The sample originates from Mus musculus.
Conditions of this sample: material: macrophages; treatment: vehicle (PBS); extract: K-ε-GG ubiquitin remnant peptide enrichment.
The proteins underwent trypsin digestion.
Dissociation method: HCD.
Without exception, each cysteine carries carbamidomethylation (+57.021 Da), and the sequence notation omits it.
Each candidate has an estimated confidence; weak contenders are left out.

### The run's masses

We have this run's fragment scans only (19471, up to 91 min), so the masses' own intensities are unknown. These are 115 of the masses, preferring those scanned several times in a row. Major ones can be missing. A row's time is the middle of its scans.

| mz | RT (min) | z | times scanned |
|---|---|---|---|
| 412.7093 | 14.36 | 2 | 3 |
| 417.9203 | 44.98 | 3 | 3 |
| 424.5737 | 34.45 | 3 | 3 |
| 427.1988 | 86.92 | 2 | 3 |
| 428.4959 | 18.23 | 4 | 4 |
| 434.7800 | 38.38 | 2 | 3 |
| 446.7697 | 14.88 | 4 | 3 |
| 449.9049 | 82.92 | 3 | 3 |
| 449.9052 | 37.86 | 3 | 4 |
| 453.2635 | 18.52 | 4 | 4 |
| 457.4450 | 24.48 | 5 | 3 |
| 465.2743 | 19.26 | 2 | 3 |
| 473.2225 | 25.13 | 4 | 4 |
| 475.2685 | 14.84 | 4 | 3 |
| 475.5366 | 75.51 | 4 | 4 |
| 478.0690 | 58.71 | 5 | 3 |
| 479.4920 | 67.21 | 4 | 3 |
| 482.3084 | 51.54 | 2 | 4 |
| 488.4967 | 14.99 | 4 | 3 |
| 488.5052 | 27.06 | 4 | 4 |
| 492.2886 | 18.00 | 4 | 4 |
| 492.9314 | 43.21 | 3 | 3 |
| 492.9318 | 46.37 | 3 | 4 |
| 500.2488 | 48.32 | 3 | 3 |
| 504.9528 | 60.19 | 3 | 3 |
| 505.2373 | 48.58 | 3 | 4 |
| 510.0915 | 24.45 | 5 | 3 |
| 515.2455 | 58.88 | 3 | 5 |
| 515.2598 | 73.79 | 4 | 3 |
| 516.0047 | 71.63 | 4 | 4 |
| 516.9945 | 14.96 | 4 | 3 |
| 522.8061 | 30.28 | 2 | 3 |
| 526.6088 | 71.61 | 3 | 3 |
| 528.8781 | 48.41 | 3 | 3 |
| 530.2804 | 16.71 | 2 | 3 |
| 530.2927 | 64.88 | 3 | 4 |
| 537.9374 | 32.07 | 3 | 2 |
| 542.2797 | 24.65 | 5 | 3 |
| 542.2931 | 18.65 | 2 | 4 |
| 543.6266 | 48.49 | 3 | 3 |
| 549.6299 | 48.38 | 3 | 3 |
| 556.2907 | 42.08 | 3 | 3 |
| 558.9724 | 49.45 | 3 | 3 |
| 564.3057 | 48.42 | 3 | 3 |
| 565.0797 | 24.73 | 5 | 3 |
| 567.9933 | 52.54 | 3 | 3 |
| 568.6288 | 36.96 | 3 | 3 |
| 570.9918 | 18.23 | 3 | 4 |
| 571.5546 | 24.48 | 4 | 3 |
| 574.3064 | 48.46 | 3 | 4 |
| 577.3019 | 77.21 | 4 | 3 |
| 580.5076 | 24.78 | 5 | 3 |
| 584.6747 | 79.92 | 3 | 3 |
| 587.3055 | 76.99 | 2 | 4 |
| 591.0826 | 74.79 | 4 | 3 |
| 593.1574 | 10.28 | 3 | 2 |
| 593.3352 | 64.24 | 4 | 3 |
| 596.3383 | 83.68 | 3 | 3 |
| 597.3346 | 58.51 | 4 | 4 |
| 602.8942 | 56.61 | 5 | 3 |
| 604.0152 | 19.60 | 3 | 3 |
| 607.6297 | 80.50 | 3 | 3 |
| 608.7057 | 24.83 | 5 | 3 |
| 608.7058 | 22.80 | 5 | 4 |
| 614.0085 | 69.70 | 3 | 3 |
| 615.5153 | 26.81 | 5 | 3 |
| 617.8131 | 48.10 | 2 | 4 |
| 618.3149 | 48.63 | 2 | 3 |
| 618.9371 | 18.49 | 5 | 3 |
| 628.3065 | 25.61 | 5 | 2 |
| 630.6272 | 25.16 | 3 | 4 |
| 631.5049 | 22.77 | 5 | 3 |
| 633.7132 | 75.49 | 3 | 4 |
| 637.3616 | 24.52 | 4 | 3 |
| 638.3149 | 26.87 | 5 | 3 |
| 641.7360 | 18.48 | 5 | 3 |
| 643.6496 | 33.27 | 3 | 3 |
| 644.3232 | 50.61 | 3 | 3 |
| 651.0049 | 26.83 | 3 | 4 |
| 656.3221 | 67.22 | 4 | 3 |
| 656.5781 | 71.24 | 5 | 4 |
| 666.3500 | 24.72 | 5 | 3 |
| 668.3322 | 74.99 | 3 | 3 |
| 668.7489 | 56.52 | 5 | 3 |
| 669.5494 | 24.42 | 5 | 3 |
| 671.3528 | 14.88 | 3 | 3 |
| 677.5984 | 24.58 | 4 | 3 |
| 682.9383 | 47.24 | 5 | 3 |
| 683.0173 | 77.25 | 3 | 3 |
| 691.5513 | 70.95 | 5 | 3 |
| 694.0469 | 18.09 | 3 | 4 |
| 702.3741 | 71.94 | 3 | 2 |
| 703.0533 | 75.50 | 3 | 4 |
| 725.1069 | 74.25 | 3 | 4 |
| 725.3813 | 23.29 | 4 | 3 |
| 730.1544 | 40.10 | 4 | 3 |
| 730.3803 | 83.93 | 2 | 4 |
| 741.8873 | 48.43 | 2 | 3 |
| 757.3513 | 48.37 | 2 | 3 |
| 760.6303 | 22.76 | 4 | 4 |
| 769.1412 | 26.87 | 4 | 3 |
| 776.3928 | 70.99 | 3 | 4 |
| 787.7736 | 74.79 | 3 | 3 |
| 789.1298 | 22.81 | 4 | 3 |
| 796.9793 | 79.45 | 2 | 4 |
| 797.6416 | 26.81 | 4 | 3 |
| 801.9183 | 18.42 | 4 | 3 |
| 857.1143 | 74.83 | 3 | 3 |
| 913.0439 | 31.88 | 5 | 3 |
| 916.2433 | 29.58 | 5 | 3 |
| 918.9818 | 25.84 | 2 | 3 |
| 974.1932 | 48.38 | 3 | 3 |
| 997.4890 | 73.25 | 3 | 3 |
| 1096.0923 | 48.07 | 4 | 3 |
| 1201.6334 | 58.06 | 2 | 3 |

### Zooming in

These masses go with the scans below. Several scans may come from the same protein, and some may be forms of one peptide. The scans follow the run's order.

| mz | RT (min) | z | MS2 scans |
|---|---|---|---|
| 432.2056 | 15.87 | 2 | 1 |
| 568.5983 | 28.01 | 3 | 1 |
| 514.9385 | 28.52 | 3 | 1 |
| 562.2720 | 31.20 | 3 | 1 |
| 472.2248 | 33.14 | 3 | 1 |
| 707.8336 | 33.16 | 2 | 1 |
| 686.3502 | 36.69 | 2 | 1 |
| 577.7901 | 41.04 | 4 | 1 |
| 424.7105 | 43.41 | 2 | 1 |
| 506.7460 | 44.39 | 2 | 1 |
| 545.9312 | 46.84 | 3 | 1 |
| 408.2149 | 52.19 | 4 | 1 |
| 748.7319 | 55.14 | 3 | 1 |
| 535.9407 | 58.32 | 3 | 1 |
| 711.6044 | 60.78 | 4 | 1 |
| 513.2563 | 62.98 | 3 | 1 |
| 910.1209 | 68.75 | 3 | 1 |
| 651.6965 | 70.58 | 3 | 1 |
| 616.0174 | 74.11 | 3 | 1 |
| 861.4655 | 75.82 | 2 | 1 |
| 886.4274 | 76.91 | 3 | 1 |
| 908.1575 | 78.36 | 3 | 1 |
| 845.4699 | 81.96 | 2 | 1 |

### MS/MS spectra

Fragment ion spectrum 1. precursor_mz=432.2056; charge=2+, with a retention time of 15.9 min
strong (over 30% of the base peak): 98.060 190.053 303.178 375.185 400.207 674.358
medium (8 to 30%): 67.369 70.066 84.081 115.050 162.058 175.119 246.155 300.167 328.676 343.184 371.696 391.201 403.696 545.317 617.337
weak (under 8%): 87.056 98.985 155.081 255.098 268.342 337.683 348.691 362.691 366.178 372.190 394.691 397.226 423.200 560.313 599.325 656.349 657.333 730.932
What it could be: unassigned

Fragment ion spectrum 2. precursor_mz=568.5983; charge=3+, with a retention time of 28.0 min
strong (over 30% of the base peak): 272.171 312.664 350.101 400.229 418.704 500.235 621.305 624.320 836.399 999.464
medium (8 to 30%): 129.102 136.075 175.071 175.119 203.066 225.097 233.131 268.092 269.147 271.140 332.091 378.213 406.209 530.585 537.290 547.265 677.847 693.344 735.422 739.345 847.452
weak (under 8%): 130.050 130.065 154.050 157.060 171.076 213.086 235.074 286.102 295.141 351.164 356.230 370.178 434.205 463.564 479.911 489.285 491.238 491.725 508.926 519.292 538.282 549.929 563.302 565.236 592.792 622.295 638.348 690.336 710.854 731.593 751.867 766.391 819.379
What it could be:
1) DSM[Oxidation]LK[GG]YPDSHQPR 99%
Fragment assignments: y7 = 836.399 | y7^2 = 418.704 | y5^2 = 312.664 | y8^2 = 500.235 | y2 = 272.171 | y5 = 624.320 | b3 = 350.101 | y9^2 = 621.305 | y8 = 999.464 | y3 = 400.229 | y10^2 = 677.847 | a2 = 175.071 | y6 = 739.345 | Imm-Y = 136.075 | precursor-CH4SO^3 = 547.265 | y4 = 537.290 | b3-H2O = 332.091 | int SH = 225.097 | int K[GG]Y = 406.209 | y1 = 175.119 | b2 = 203.066 | int K[GG]Y-CO = 378.213 | y4^2 = 269.147 | int LK[GG]Y = 519.292 | int PDSHQ = 565.236 | int PD = 213.086 | y6^2 = 370.178 | y8-NH3^2 = 491.725 | b3-CH4SO = 286.102 | int LK[GG] = 356.230 | y7-NH3 = 819.379 | int SM[Oxidation] = 235.074

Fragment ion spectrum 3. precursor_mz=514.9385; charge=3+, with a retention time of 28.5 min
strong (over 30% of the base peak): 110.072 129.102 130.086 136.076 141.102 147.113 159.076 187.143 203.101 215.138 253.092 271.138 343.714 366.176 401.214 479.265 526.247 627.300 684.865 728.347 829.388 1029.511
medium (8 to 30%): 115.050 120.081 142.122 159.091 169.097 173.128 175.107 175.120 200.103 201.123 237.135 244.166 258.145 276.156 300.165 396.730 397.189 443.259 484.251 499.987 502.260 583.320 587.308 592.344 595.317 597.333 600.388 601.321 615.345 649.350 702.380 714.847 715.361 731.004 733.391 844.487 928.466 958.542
What it could be:
1) ITGK[GG]TVTTTSYEK 99%
Fragment assignments: y7 = 829.388 | a2 = 187.143 | y6 = 728.347 | y1-H2O = 129.102 | y5 = 627.300 | y9 = 1029.511 | int TGK[GG] = 401.214 | y4 = 526.247 | b2 = 215.138 | y1 = 147.113 | y1-NH3 = 130.086 | Imm-Y = 136.076 | int TG = 159.076 | int TT = 203.101 | y2 = 276.156 | y8 = 928.466 | int TV = 201.123 | b5-H2O = 597.333 | int K[GG]TV = 443.259 | int TGK[GG]T = 502.260 | b5 = 615.345 | y2-H2O = 258.145 | y12^2 = 715.361 | int TV-CO = 173.128 | a3 = 244.166 | int GK[GG] = 300.165 | int TT-CO = 175.107

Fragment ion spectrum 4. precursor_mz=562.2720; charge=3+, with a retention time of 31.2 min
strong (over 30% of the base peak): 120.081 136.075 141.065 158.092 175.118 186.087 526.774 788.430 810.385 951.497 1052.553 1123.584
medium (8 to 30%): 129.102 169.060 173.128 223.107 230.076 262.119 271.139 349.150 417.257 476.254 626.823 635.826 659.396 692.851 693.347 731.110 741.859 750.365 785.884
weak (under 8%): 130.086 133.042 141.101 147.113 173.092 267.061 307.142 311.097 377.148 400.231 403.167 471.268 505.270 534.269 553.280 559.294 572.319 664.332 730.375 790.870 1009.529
What it could be:
1) NADGGFATYEK[GG]K[GG]R 75%
2) anything else 25%
Fragment assignments: a2 = 158.092 | Imm-F = 120.081 | y5 = 951.497 | y6 = 1052.553 | Imm-Y = 136.075 | b2 = 186.087 | y4 = 788.430 | y7 = 1123.584 | y6^2 = 526.774 | y1 = 175.118 | y3 = 659.396 | y5^2 = 476.254 | int DGG = 230.076 | y11^2 = 750.365 | y2 = 417.257 | y8^2 = 635.826 | y10^2 = 692.851 | y12^2 = 785.884 | y8-H2O^2 = 626.823 | int GGF = 262.119 | b2-NH3 = 169.060 | y11-NH3^2 = 741.859 | y2-NH3 = 400.231 | y9^2 = 664.332 | int AT = 173.092 | int DGGF = 377.148

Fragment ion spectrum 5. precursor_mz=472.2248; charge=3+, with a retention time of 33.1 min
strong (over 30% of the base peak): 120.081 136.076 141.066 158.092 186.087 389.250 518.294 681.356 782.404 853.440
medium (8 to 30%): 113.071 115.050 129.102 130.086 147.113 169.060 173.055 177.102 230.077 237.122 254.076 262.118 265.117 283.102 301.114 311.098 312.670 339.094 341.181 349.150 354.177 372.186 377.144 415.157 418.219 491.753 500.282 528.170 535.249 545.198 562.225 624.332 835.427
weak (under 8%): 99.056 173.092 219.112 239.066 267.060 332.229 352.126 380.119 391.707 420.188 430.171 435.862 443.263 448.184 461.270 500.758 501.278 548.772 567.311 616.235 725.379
What it could be:
1) NADGGFATYEK[GG]K 99%
Fragment assignments: Imm-F = 120.081 | a2 = 158.092 | y4 = 681.356 | Imm-Y = 136.076 | y5 = 782.404 | y2 = 389.250 | b2 = 186.087 | y3 = 518.294 | y6 = 853.440 | int DGG = 230.077 | y3-H2O = 500.282 | int TY-CO = 237.122 | int GG = 115.050 | y1-H2O = 129.102 | y1 = 147.113 | y6-H2O = 835.427 | int GGF = 262.118 | y4^2 = 341.181 | int YEK[GG] = 535.249 | b2-NH3 = 169.060 | b6-NH3 = 545.198 | y1-NH3 = 130.086 | int DGGF = 377.144 | b6 = 562.225 | b3 = 301.114 | int TY = 265.117 | y6-H2O^2 = 418.219 | y7-H2O^2 = 491.753 | b3-H2O = 283.102 | int DG = 173.055 | b5 = 415.157 | y9^3 = 372.186 | y5^2 = 391.707 | b7-NH3 = 616.235 | int AT = 173.092 | y9-H2O^2 = 548.772 | int FA = 219.112 | y7^2 = 500.758

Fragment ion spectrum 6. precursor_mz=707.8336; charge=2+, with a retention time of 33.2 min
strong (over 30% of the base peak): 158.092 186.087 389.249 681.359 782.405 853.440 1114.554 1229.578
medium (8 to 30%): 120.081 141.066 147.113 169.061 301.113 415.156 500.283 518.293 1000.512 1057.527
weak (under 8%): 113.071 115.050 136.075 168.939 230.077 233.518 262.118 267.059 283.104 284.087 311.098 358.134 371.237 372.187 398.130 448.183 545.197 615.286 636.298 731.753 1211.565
The same neutral mass as scan 5, at another charge and at about the same time. Shared peaks include scan 5's b3, b5, y1, y2, y3, y4, y5 and y6.
What it could be:
1) NADGGFATYEK[GG]K 99%
Fragment assignments: a2 = 158.092 | b2 = 186.087 | y6 = 853.440 | y10 = 1229.578 | y5 = 782.405 | y9 = 1114.554 | y2 = 389.249 | y4 = 681.359 | y3 = 518.293 | Imm-F = 120.081 | y7 = 1000.512 | y8 = 1057.527 | b2-NH3 = 169.061 | b3 = 301.113 | y1 = 147.113 | b5 = 415.156 | y3-H2O = 500.283 | b3-H2O = 283.104 | int GG = 115.050 | b3-NH3 = 284.087 | b5-NH3 = 398.130 | int GGF = 262.118 | b6-NH3 = 545.197 | y10-H2O = 1211.565 | y10^2 = 615.286 | int EK[GG] = 372.187 | int DGG = 230.077 | int TYEK[GG] = 636.298 | b4 = 358.134 | y2-H2O = 371.237 | Imm-Y = 136.075

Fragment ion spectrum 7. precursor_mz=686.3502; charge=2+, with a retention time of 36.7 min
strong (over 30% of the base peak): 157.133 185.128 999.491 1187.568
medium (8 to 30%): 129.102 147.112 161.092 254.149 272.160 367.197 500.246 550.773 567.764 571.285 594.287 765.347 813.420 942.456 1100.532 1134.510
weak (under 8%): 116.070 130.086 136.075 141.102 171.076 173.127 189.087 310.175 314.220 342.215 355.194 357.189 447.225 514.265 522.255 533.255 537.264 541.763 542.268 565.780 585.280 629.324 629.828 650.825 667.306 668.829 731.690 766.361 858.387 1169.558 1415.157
What it could be:
1) ALSTGEK[GG]GFGYK 99%
Fragment assignments: a2 = 157.133 | b2 = 185.128 | y10 = 1187.568 | y8 = 999.491 | y5 = 571.285 | y10^2 = 594.287 | y9 = 1100.532 | y9^2 = 550.773 | y6 = 813.420 | y8^2 = 500.246 | y1 = 147.112 | y1-H2O = 129.102 | y3 = 367.197 | y7 = 942.456 | b3 = 272.160 | int ST-CO = 161.092 | b3-H2O = 254.149 | y2 = 310.175 | int ST = 189.087 | y4 = 514.265 | y1-NH3 = 130.086 | Imm-Y = 136.075 | y10-H2O^2 = 585.280 | int ST-H2O = 171.076 | y9-H2O^2 iso1 = 542.268 | y9-H2O^2 = 541.763 | y11^2 = 650.825 | y10-H2O = 1169.558 | b4-H2O = 355.194

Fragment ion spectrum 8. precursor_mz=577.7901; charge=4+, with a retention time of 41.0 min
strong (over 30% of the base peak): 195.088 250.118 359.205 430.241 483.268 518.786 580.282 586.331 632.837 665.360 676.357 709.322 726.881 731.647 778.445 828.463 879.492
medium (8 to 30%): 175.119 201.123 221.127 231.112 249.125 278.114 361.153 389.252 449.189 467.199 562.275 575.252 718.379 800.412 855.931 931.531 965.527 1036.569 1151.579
What it could be:
1) GHNGTIEFTSLDAHK[GG]GVAPSR 99%
Fragment assignments: y13^2 = 726.881 | y12^2 = 676.357 | b7 = 709.322 | y3 = 359.205 | y6 = 586.331 | y11^2 = 632.837 | b6 = 580.282 | y4 = 430.241 | y7 = 828.463 | b2 = 195.088 | y8^2 = 483.268 | y9^2 = 518.786 | y14^2 = 800.412 | b5-H2O = 449.189 | y15-H2O^2 = 855.931 | y9 = 1036.569 | b6-H2O = 562.275 | int SL = 201.123 | b5 = 467.199 | y8 = 965.527 | int FT = 249.125 | int FT-H2O = 231.112 | int FT-CO = 221.127 | y1 = 175.119

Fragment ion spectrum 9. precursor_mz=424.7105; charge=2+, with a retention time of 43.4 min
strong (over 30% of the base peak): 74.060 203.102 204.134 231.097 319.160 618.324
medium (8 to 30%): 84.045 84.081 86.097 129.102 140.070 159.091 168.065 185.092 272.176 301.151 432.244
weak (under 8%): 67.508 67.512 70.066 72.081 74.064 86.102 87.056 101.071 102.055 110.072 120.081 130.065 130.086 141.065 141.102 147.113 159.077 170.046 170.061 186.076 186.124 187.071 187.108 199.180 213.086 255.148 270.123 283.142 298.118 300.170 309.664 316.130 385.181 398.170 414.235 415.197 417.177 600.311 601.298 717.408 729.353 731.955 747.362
What it could be:
1) TEWLDGK 99%
Fragment assignments: a2 = 203.102 | y5 = 618.324 | y3 = 319.160 | y2 = 204.134 | b2 = 231.097 | a1 = 74.060 | Imm-W = 159.091 | Imm-L/I = 86.097 | y4 = 432.244 | Imm-K-NH3 = 84.081 | y1-H2O = 129.102 | y3-H2O = 301.151 | Imm-E-H2O = 84.045 | int WL-CO = 272.176 | y1 = 147.113 | Imm-E = 102.055 | int WL = 300.170 | y6 = 747.362 | int WLD = 415.197 | y2-H2O = 186.124 | y5-NH3 = 601.298 | b2-H2O = 213.086 | y6-H2O = 729.353 | y1-NH3 = 130.086 | int EW-H2O = 298.118 | y5-H2O = 600.311 | b3 = 417.177 | y4-H2O = 414.235 | y5^2 = 309.664 | y2-NH3 = 187.108 | int EW = 316.130

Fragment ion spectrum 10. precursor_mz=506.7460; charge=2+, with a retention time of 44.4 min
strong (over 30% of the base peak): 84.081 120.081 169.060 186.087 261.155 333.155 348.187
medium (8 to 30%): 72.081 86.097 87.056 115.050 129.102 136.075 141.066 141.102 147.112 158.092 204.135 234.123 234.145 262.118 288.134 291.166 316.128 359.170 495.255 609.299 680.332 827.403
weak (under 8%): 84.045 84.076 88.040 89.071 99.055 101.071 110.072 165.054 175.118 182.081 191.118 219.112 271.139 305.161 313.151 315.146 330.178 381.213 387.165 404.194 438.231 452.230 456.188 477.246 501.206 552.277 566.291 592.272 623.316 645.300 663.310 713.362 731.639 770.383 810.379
What it could be: unassigned

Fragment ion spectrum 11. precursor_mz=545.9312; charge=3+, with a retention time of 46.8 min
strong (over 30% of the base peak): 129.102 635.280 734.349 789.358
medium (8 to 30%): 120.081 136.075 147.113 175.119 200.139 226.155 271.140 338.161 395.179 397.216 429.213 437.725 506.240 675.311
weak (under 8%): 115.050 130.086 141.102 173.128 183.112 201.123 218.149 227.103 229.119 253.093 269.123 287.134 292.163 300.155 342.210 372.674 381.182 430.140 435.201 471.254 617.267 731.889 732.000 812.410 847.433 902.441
What it could be:
1) VK[GG]EGM[Oxidation]NIVEAMER 99%
Fragment assignments: y6 = 734.349 | y5 = 635.280 | b6 = 789.358 | y4 = 506.240 | y1 = 175.119 | b5 = 675.311 | b5^2 = 338.161 | b6^2 = 395.179 | y5-H2O = 617.267 | b7 = 902.441 | b2 = 342.210 | int VEA = 300.155 | y3 = 435.201 | int VE-CO = 201.123 | y7 = 847.433 | b3 = 471.254 | y2-NH3 = 287.134 | int VE = 229.119

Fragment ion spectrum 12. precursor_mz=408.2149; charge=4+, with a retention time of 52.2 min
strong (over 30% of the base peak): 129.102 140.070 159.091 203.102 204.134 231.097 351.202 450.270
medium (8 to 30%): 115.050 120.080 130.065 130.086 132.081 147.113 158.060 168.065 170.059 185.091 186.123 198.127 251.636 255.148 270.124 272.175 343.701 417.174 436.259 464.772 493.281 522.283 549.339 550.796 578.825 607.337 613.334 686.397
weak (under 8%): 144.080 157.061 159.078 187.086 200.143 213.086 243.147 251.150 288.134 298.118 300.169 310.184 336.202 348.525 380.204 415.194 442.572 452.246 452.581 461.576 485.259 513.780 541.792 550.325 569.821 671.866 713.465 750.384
Compared with scan 9, this peptide measures about 781.42 Da heavier. Recurring here: scan 9's b2, b3, y1 and y2.
What it could be:
1) TEWLDGK[GG]HVVFGK 99%
Fragment assignments: a2 = 203.102 | Imm-W = 159.091 | y3 = 351.202 | y2 = 204.134 | b2 = 231.097 | y1-H2O = 129.102 | y4 = 450.270 | y9^2 = 550.796 | int WL-CO = 272.175 | y6 = 686.397 | y8^2 = 493.281 | y7^2 = 464.772 | y10^2 = 607.337 | y1 = 147.113 | y5 = 549.339 | Imm-F = 120.080 | y2-H2O = 186.123 | y1-NH3 = 130.086 | b3 = 417.174 | y6^2 = 343.701 | b2-H2O = 213.086 | y9-H2O^2 = 541.792 | int WL = 300.169 | y7^3 = 310.184 | int HVV = 336.202 | int K[GG]H = 380.204 | int WLD = 415.194

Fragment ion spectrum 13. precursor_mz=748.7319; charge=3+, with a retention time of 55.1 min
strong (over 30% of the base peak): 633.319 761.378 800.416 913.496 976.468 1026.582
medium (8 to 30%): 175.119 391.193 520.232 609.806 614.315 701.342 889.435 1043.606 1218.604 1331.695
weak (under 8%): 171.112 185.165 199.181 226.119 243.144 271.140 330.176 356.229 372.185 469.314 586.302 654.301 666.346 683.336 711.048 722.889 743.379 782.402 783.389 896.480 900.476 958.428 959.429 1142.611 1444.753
What it could be:
1) KNEELSVLLK[GG]SQQLESER 99%
Fragment assignments: y8 = 976.468 | b7 = 800.416 | y5 = 633.319 | b8 = 913.496 | b9 = 1026.582 | y6 = 761.378 | y9 = 1218.604 | y7 = 889.435 | y3 = 391.193 | y4 = 520.232 | y1 = 175.119 | y9^2 = 609.806 | y10 = 1331.695 | b5 = 614.315 | b6 = 701.342 | int LK[GG] = 356.229 | int LLK[GG] = 469.314 | b2 = 243.144 | y11^2 = 722.889 | int K[GG]S = 330.176 | y10^2 = 666.346 | b6-H2O = 683.336 | b3 = 372.185 | b7-H2O = 782.402 | b7-NH3 = 783.389 | b2-NH3 = 226.119

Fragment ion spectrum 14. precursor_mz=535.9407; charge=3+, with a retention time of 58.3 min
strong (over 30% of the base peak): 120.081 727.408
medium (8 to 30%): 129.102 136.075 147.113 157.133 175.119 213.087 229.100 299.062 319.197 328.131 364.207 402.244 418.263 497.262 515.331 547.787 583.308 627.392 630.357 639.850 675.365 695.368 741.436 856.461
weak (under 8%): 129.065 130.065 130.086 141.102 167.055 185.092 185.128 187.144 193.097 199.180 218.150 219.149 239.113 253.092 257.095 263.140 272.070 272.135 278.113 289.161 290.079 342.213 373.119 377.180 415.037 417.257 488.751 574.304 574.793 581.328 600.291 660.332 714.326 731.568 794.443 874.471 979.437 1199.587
What it could be:
1) ECTK[GG]VFPDLLNR 99%
Fragment assignments: Imm-F = 120.081 | y6 = 727.408 | y6^2 = 364.207 | y5 = 630.357 | y4 = 515.331 | y1 = 175.119 | int PD = 213.087 | y7-H2O = 856.461 | y3 = 402.244 | y7 = 874.471 | b5-H2O = 714.326 | b2-H2O = 272.070 | int K[GG]V = 342.213 | b2 = 290.079 | y2 = 289.161 | b3-H2O = 373.119 | y2-NH3 = 272.135 | int PD-CO = 185.092

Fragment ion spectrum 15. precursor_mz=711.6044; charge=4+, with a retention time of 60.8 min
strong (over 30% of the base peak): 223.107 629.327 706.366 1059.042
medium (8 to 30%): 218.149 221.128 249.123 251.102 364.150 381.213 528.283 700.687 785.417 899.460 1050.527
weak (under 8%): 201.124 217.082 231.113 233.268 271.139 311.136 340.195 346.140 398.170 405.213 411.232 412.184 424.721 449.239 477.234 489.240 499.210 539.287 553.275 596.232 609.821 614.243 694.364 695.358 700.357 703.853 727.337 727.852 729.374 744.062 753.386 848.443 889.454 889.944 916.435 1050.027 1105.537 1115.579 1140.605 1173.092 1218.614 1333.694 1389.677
What it could be:
1) SYFTDLPK[GG]AQTAHEGALNGVTFYAK 99%
Fragment assignments: a2 = 223.107 | y5 = 629.327 | y19^3 = 706.366 | y19^2 = 1059.042 | b2 = 251.102 | int FTD = 364.150 | y3 = 381.213 | y7 = 785.417 | y4 = 528.283 | y19-NH3^2 = 1050.527 | y2 = 218.149 | int FT-CO = 221.128 | y8 = 899.460 | int FT = 249.123 | int FTD-H2O = 346.140 | y13-NH3 = 1389.677 | b5 = 614.243 | y2-NH3 = 201.124 | int YFT = 412.184 | y13^2 = 703.853 | y20^3 = 744.062 | y20^2 = 1115.579 | y17^2 = 889.454 | y19-H2O^2 = 1050.027 | int FT-H2O = 231.113 | int NGV = 271.139 | b3 = 398.170 | b16^2 = 916.435 | int PK[GG]A = 411.232 | y11 = 1140.605 | y21^2 = 1173.092 | int TD = 217.082 | int FTDL = 477.234 | b6 = 727.337 | b4 = 499.210 | int GVTF = 405.213 | b5-H2O = 596.232 | int PK[GG] = 340.195 | int YF = 311.136

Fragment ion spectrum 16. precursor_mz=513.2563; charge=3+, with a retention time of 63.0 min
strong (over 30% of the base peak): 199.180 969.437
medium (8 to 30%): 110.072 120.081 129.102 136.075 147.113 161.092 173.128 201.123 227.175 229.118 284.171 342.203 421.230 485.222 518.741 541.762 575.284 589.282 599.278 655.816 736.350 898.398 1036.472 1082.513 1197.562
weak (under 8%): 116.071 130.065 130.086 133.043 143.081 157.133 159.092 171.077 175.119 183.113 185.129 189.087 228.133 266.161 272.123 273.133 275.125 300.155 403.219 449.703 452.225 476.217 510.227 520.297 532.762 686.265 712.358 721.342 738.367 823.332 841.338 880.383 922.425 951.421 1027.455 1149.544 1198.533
What it could be:
1) TSTVINWFHNYR 99%
Fragment assignments: Imm-F = 120.081 | a2 = 161.092 | Imm-H = 110.072 | y4 = 589.282 | y5 = 736.350 | y7 = 1036.472 | y8^2 = 575.284 | Imm-Y = 136.075 | y7^2 = 518.741 | b2 = 189.087 | y6 = 922.425 | y1 = 175.119 | Imm-W = 159.092 | y3 = 452.225 | b3-H2O = 272.123 | y7-NH3^2 = 510.227 | b2-H2O = 171.077

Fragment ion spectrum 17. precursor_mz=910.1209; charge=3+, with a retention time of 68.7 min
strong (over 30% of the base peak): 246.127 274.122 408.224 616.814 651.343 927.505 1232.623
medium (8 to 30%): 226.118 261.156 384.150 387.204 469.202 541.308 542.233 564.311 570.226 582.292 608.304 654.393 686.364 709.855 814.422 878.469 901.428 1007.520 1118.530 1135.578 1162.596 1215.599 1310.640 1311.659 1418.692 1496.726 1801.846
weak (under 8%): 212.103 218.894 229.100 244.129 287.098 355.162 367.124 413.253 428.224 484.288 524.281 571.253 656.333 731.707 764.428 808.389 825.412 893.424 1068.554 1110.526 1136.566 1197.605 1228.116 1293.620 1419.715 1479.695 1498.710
What it could be:
1) CLLGK[GG]QLPNGDWPQENISGVFNK 99%
Fragment assignments: y11 = 1232.623 | y11^2 = 616.814 | a2 = 246.127 | y6 = 651.343 | b2 = 274.122 | b7 = 927.505 | y3 = 408.224 | int PNGD = 384.150 | y16^2 = 901.428 | y9 = 1007.520 | int LGK[GG]Q = 541.308 | b3 = 387.204 | int PQ = 226.118 | y8 = 878.469 | y10 = 1135.578 | y11-NH3^2 = 608.304 | y2 = 261.156 | b11 = 1310.640 | y5 = 564.311 | b6 = 814.422 | b12 = 1496.726 | y16 = 1801.846 | y12^2 = 709.855 | int PNGDW = 570.226 | int PQEN = 469.202 | b5 = 686.364 | y12 = 1418.692 | y11-NH3 = 1215.599 | int PQE = 355.162 | y7 = 764.428 | int PN = 212.103 | b11-NH3 = 1293.620 | b12-NH3 = 1479.695 | int GK[GG]Q = 428.224 | y2-NH3 = 244.129 | int K[GG]QL = 484.288 | y21^2 = 1228.116 | int NGD = 287.098

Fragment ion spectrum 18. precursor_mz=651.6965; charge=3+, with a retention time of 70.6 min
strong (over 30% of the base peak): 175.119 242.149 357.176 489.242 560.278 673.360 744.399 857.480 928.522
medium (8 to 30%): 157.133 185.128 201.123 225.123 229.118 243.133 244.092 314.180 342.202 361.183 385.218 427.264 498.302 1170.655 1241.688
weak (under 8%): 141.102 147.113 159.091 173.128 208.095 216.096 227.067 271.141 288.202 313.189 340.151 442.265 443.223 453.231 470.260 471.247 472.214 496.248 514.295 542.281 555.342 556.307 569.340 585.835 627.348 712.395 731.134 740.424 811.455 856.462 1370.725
What it could be:
1) LQDLLEAK[GG]ALALAQADR 99%
Fragment assignments: y7 = 744.399 | y5 = 560.278 | y6 = 673.360 | y9 = 928.522 | y8 = 857.480 | b3 = 357.176 | y1 = 175.119 | b2 = 242.149 | y4 = 489.242 | int DL = 229.118 | b2-NH3 = 225.123 | int AL = 185.128 | y11 = 1241.688 | int AK[GG] = 314.180 | int DLL = 342.202 | y10 = 1170.655 | int AK[GG]AL = 498.302 | int K[GG]AL = 427.264 | y3 = 361.183 | int DL-CO = 201.123 | int AL-CO = 157.133 | int AK[GG]A = 385.218 | int QD = 244.092 | int LE = 243.133 | int DLLE = 471.247 | y12 = 1370.725 | b3-NH3 = 340.151 | y15^2 = 856.462 | a4 = 442.265 | b4 = 470.260 | b6 = 712.395 | int AQA = 271.141 | b4-NH3 = 453.231 | int LEAK[GG] = 556.307 | int EAK[GG] = 443.223 | y10^2 = 585.835 | y4-NH3 = 472.214 | int QD-CO = 216.096 | int LAQ = 313.189

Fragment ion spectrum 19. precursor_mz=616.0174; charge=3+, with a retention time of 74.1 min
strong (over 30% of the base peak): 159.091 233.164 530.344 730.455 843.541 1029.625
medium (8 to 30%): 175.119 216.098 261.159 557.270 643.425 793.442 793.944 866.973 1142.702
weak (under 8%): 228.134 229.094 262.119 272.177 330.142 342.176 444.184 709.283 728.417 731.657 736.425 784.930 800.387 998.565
What it could be:
1) IFNTNNLWISLGAVKR 99%
Fragment assignments: y7 = 730.455 | y9 = 1029.625 | y8 = 843.541 | a2 = 233.164 | y5 = 530.344 | Imm-W = 159.091 | b2 = 261.159 | y14^2 iso1 = 793.944 | y14^2 = 793.442 | y1 = 175.119 | y10 = 1142.702 | y6 = 643.425 | y15^2 = 866.973 | int NT = 216.098 | int NNL = 342.176 | y14-NH3^2 = 784.930 | int NTNN = 444.184 | int NN = 229.094 | b7-NH3 = 800.387 | y13^2 = 736.425 | int NL = 228.134 | int NTN = 330.142 | int FN = 262.119

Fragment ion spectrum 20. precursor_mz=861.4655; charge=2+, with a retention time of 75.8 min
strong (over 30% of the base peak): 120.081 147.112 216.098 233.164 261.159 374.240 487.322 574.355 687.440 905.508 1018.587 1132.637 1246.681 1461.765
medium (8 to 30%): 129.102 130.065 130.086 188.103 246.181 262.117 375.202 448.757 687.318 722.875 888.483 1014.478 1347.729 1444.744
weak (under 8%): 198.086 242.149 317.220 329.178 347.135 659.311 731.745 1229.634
Against scan 19, this peptide measures about 124.11 Da lighter. The peaks in common include scan 19's b2. Shifted by that mass: that scan's y9 to 905.508 (y8 here), y10 to 1018.587 (y9 here).
What it could be:
1) IFNTNNLW[Dioxidation]ISLGAVK 90%
Fragment assignments: y6 = 574.355 | a2 = 233.164 | y8 = 905.508 | Imm-F = 120.081 | b2 = 261.159 | y4 = 374.240 | y10 = 1132.637 | y9 = 1018.587 | y13 = 1461.765 | y11 = 1246.681 | y7 = 687.440 | y5 = 487.322 | int NT = 216.098 | y1 = 147.112 | y12 = 1347.729 | y2 = 246.181 | y13-NH3^2 = 722.875 | y1-H2O = 129.102 | int FN = 262.117 | b6-NH3 = 687.318 | b3 = 375.202 | y8-NH3 = 888.483 | int NT-CO = 188.103 | y1-NH3 = 130.086 | y13-NH3 = 1444.744 | y3 = 317.220 | int NT-H2O = 198.086 | int LGA = 242.149

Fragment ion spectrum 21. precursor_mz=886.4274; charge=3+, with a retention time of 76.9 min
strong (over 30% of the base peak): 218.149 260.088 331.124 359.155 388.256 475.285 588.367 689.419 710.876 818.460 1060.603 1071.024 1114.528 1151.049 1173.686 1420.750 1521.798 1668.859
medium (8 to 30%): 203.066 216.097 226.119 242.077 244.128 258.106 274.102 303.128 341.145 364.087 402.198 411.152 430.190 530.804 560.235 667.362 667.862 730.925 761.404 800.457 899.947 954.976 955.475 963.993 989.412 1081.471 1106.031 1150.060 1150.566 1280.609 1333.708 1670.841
What it could be:
1) VGSDASSQQEFTSCLK[GG]ETLSGLAK 99%
Fragment assignments: y8 = 818.460 | y9 = 1060.603 | y7 = 689.419 | y5 = 475.285 | y12 = 1420.750 | y13 = 1521.798 | y18^2 = 1071.024 | y19^2 = 1114.528 | y2 = 218.149 | y4 = 388.256 | int GSDA = 331.124 | y14 = 1668.859 | int GSD = 260.088 | y6 = 588.367 | y10 = 1173.686 | y12^2 = 710.876 | b4 = 359.155 | int SSQ = 303.128 | b5 = 430.190 | y20^2 iso1 = 1150.566 | y16-NH3^2 iso1 = 955.475 | int SD = 203.066 | b3 = 244.128 | y13^2 = 761.404 | b10 = 989.412 | y19-NH3^2 = 1106.031 | y11 = 1333.708 | y20^2 = 1150.060 | y9^2 = 530.804 | b4-H2O = 341.145 | y11^2 iso1 = 667.862 | y11^2 = 667.362 | y16-NH3^2 = 954.976 | a5 = 402.198 | int SDA = 274.102 | int GSD-H2O = 242.077 | int SQ = 216.097 | y8-H2O = 800.457 | int QE = 258.106 | b3-H2O = 226.119

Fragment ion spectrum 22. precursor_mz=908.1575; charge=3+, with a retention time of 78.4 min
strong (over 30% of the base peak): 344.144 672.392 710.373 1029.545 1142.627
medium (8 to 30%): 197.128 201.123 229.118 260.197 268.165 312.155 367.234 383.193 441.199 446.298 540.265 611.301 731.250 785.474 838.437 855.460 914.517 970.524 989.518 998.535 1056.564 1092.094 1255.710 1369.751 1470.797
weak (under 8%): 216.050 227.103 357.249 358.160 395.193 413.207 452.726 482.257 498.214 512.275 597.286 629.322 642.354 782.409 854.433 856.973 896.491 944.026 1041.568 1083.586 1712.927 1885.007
What it could be:
1) LDDPVAVQTAK[GG]TNLLDELPESVLK 99%
Fragment assignments: y6 = 672.392 | y9 = 1029.545 | y10 = 1142.627 | b7 = 710.373 | b3 = 344.144 | b6 = 611.301 | y17-NH3^2 = 998.535 | y13 = 1470.797 | y7 = 785.474 | y8 = 914.517 | int PVA = 268.165 | y12 = 1369.751 | y11 = 1255.710 | b2 = 229.118 | int PV = 197.128 | int PVAV = 367.234 | b5 = 540.265 | y4 = 446.298 | b4 = 441.199 | y2 = 260.197 | int DPV = 312.155 | int DPVA = 383.193 | a2 = 201.123 | y19^2 = 1092.094 | b8 = 838.437 | y14 = 1712.927 | y16 = 1885.007 | b14-NH3^2 = 782.409 | y19-NH3^2 = 1083.586 | y14^2 = 856.973 | int LDE = 358.160 | int PE = 227.103

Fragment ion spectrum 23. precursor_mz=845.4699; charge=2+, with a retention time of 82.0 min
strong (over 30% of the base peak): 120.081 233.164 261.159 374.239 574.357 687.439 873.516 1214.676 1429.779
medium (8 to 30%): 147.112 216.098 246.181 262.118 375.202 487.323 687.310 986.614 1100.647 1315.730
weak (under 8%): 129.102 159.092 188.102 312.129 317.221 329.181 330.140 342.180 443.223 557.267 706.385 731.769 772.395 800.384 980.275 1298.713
Relative to scan 20, this peptide measures about 31.99 Da lighter. The peaks in common include that scan's b3, y1, y2, y3, y4, y5, y6 and y7. Moved by the same mass: that scan's y8 to 873.516, y9 to 986.614, y10 to 1100.647, y11 to 1214.676, y12 to 1315.730.
What it could be:
1) IFNTNNLWISLGAVK 99%
Fragment assignments: y6 = 574.357 | y8 = 873.516 | a2 = 233.164 | y7 = 687.439 | Imm-F = 120.081 | y4 = 374.239 | y13 = 1429.779 | b2 = 261.159 | y11 = 1214.676 | y9 = 986.614 | y10 = 1100.647 | y12 = 1315.730 | int NT = 216.098 | int FN = 262.118 | y5 = 487.323 | y2 = 246.181 | b3 = 375.202 | b6-NH3 = 687.310 | y1 = 147.112 | y1-H2O = 129.102 | int NTN = 330.140 | y3 = 317.221 | y13-H2O^2 = 706.385 | int TNNL = 443.223 | int NTN-H2O = 312.129 | b7-NH3 = 800.384 | int NT-CO = 188.102 | int SLGA = 329.181 | Imm-W = 159.092

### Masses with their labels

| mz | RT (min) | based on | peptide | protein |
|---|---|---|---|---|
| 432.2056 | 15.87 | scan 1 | not assigned | - |
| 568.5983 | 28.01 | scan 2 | DSM[Oxidation]LK[GG]YPDSHQPR | Hax1 |
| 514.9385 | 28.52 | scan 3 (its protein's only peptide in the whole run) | ITGK[GG]TVTTTSYEK | Nfatc2 (rests on one peptide) |
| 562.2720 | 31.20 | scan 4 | NADGGFATYEK[GG]K[GG]R (uncertain) | Lss, if the peptide is right |
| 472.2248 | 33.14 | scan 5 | NADGGFATYEK[GG]K | Lss |
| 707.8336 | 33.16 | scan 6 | NADGGFATYEK[GG]K | Lss |
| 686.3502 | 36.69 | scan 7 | ALSTGEK[GG]GFGYK | Ppia |
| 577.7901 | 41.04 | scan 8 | GHNGTIEFTSLDAHK[GG]GVAPSR | Vrk2 |
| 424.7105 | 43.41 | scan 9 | TEWLDGK | Ppia |
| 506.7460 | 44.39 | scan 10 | not assigned | - |
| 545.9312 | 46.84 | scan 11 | VK[GG]EGM[Oxidation]NIVEAMER | Ppia |
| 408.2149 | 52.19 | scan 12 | TEWLDGK[GG]HVVFGK | Ppia |
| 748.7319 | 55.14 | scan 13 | KNEELSVLLK[GG]SQQLESER | Cip2a |
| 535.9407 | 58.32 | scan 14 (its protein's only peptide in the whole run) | ECTK[GG]VFPDLLNR | Magee1 (rests on one peptide) |
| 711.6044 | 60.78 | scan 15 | SYFTDLPK[GG]AQTAHEGALNGVTFYAK | Lss |
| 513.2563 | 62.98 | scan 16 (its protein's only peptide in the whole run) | TSTVINWFHNYR | Cux1 (rests on one peptide) |
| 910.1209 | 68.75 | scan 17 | CLLGK[GG]QLPNGDWPQENISGVFNK | Lss |
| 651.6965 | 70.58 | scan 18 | LQDLLEAK[GG]ALALAQADR | Cip2a |
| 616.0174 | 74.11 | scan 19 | IFNTNNLWISLGAVKR | Ugp2 |
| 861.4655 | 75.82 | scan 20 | IFNTNNLW[Dioxidation]ISLGAVK | Ugp2 |
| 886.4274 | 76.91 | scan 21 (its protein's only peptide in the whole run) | VGSDASSQQEFTSCLK[GG]ETLSGLAK | Pex19 (rests on one peptide) |
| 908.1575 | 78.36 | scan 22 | LDDPVAVQTAK[GG]TNLLDELPESVLK | Vrk2 |
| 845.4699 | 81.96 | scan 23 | IFNTNNLWISLGAVK | Ugp2 |

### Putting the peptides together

- Scans 5, 6, 15 and 17: 3 peptides of Lanosterol synthase (Lss, Q8BLN5). These scans cover residues 63-87, 496-507 and 677-699 of its 733 residues. Scan 4 may belong here too.
- Scans 7, 9, 11 and 12: 4 peptides of Peptidyl-prolyl cis-trans isomerase A (Ppia, P17742). These scans cover residues 38-49 and 119-144 of its 164 residues.
- Scans 8 and 22: 2 peptides of Serine/threonine-protein kinase VRK2 (Vrk2, Q8BN21). These scans cover residues 209-229 and 254-277 of its 503 residues.
- Scans 13 and 18: 2 peptides of Protein CIP2A (Cip2a, Q8BWY9). These scans cover residues 642-658 and 687-704 of its 907 residues.
- Scans 19, 20 and 23: 2 peptides of UTP--glucose-1-phosphate uridylyltransferase (Ugp2, Q91ZJ5). These scans cover residues 326-341 of its 508 residues.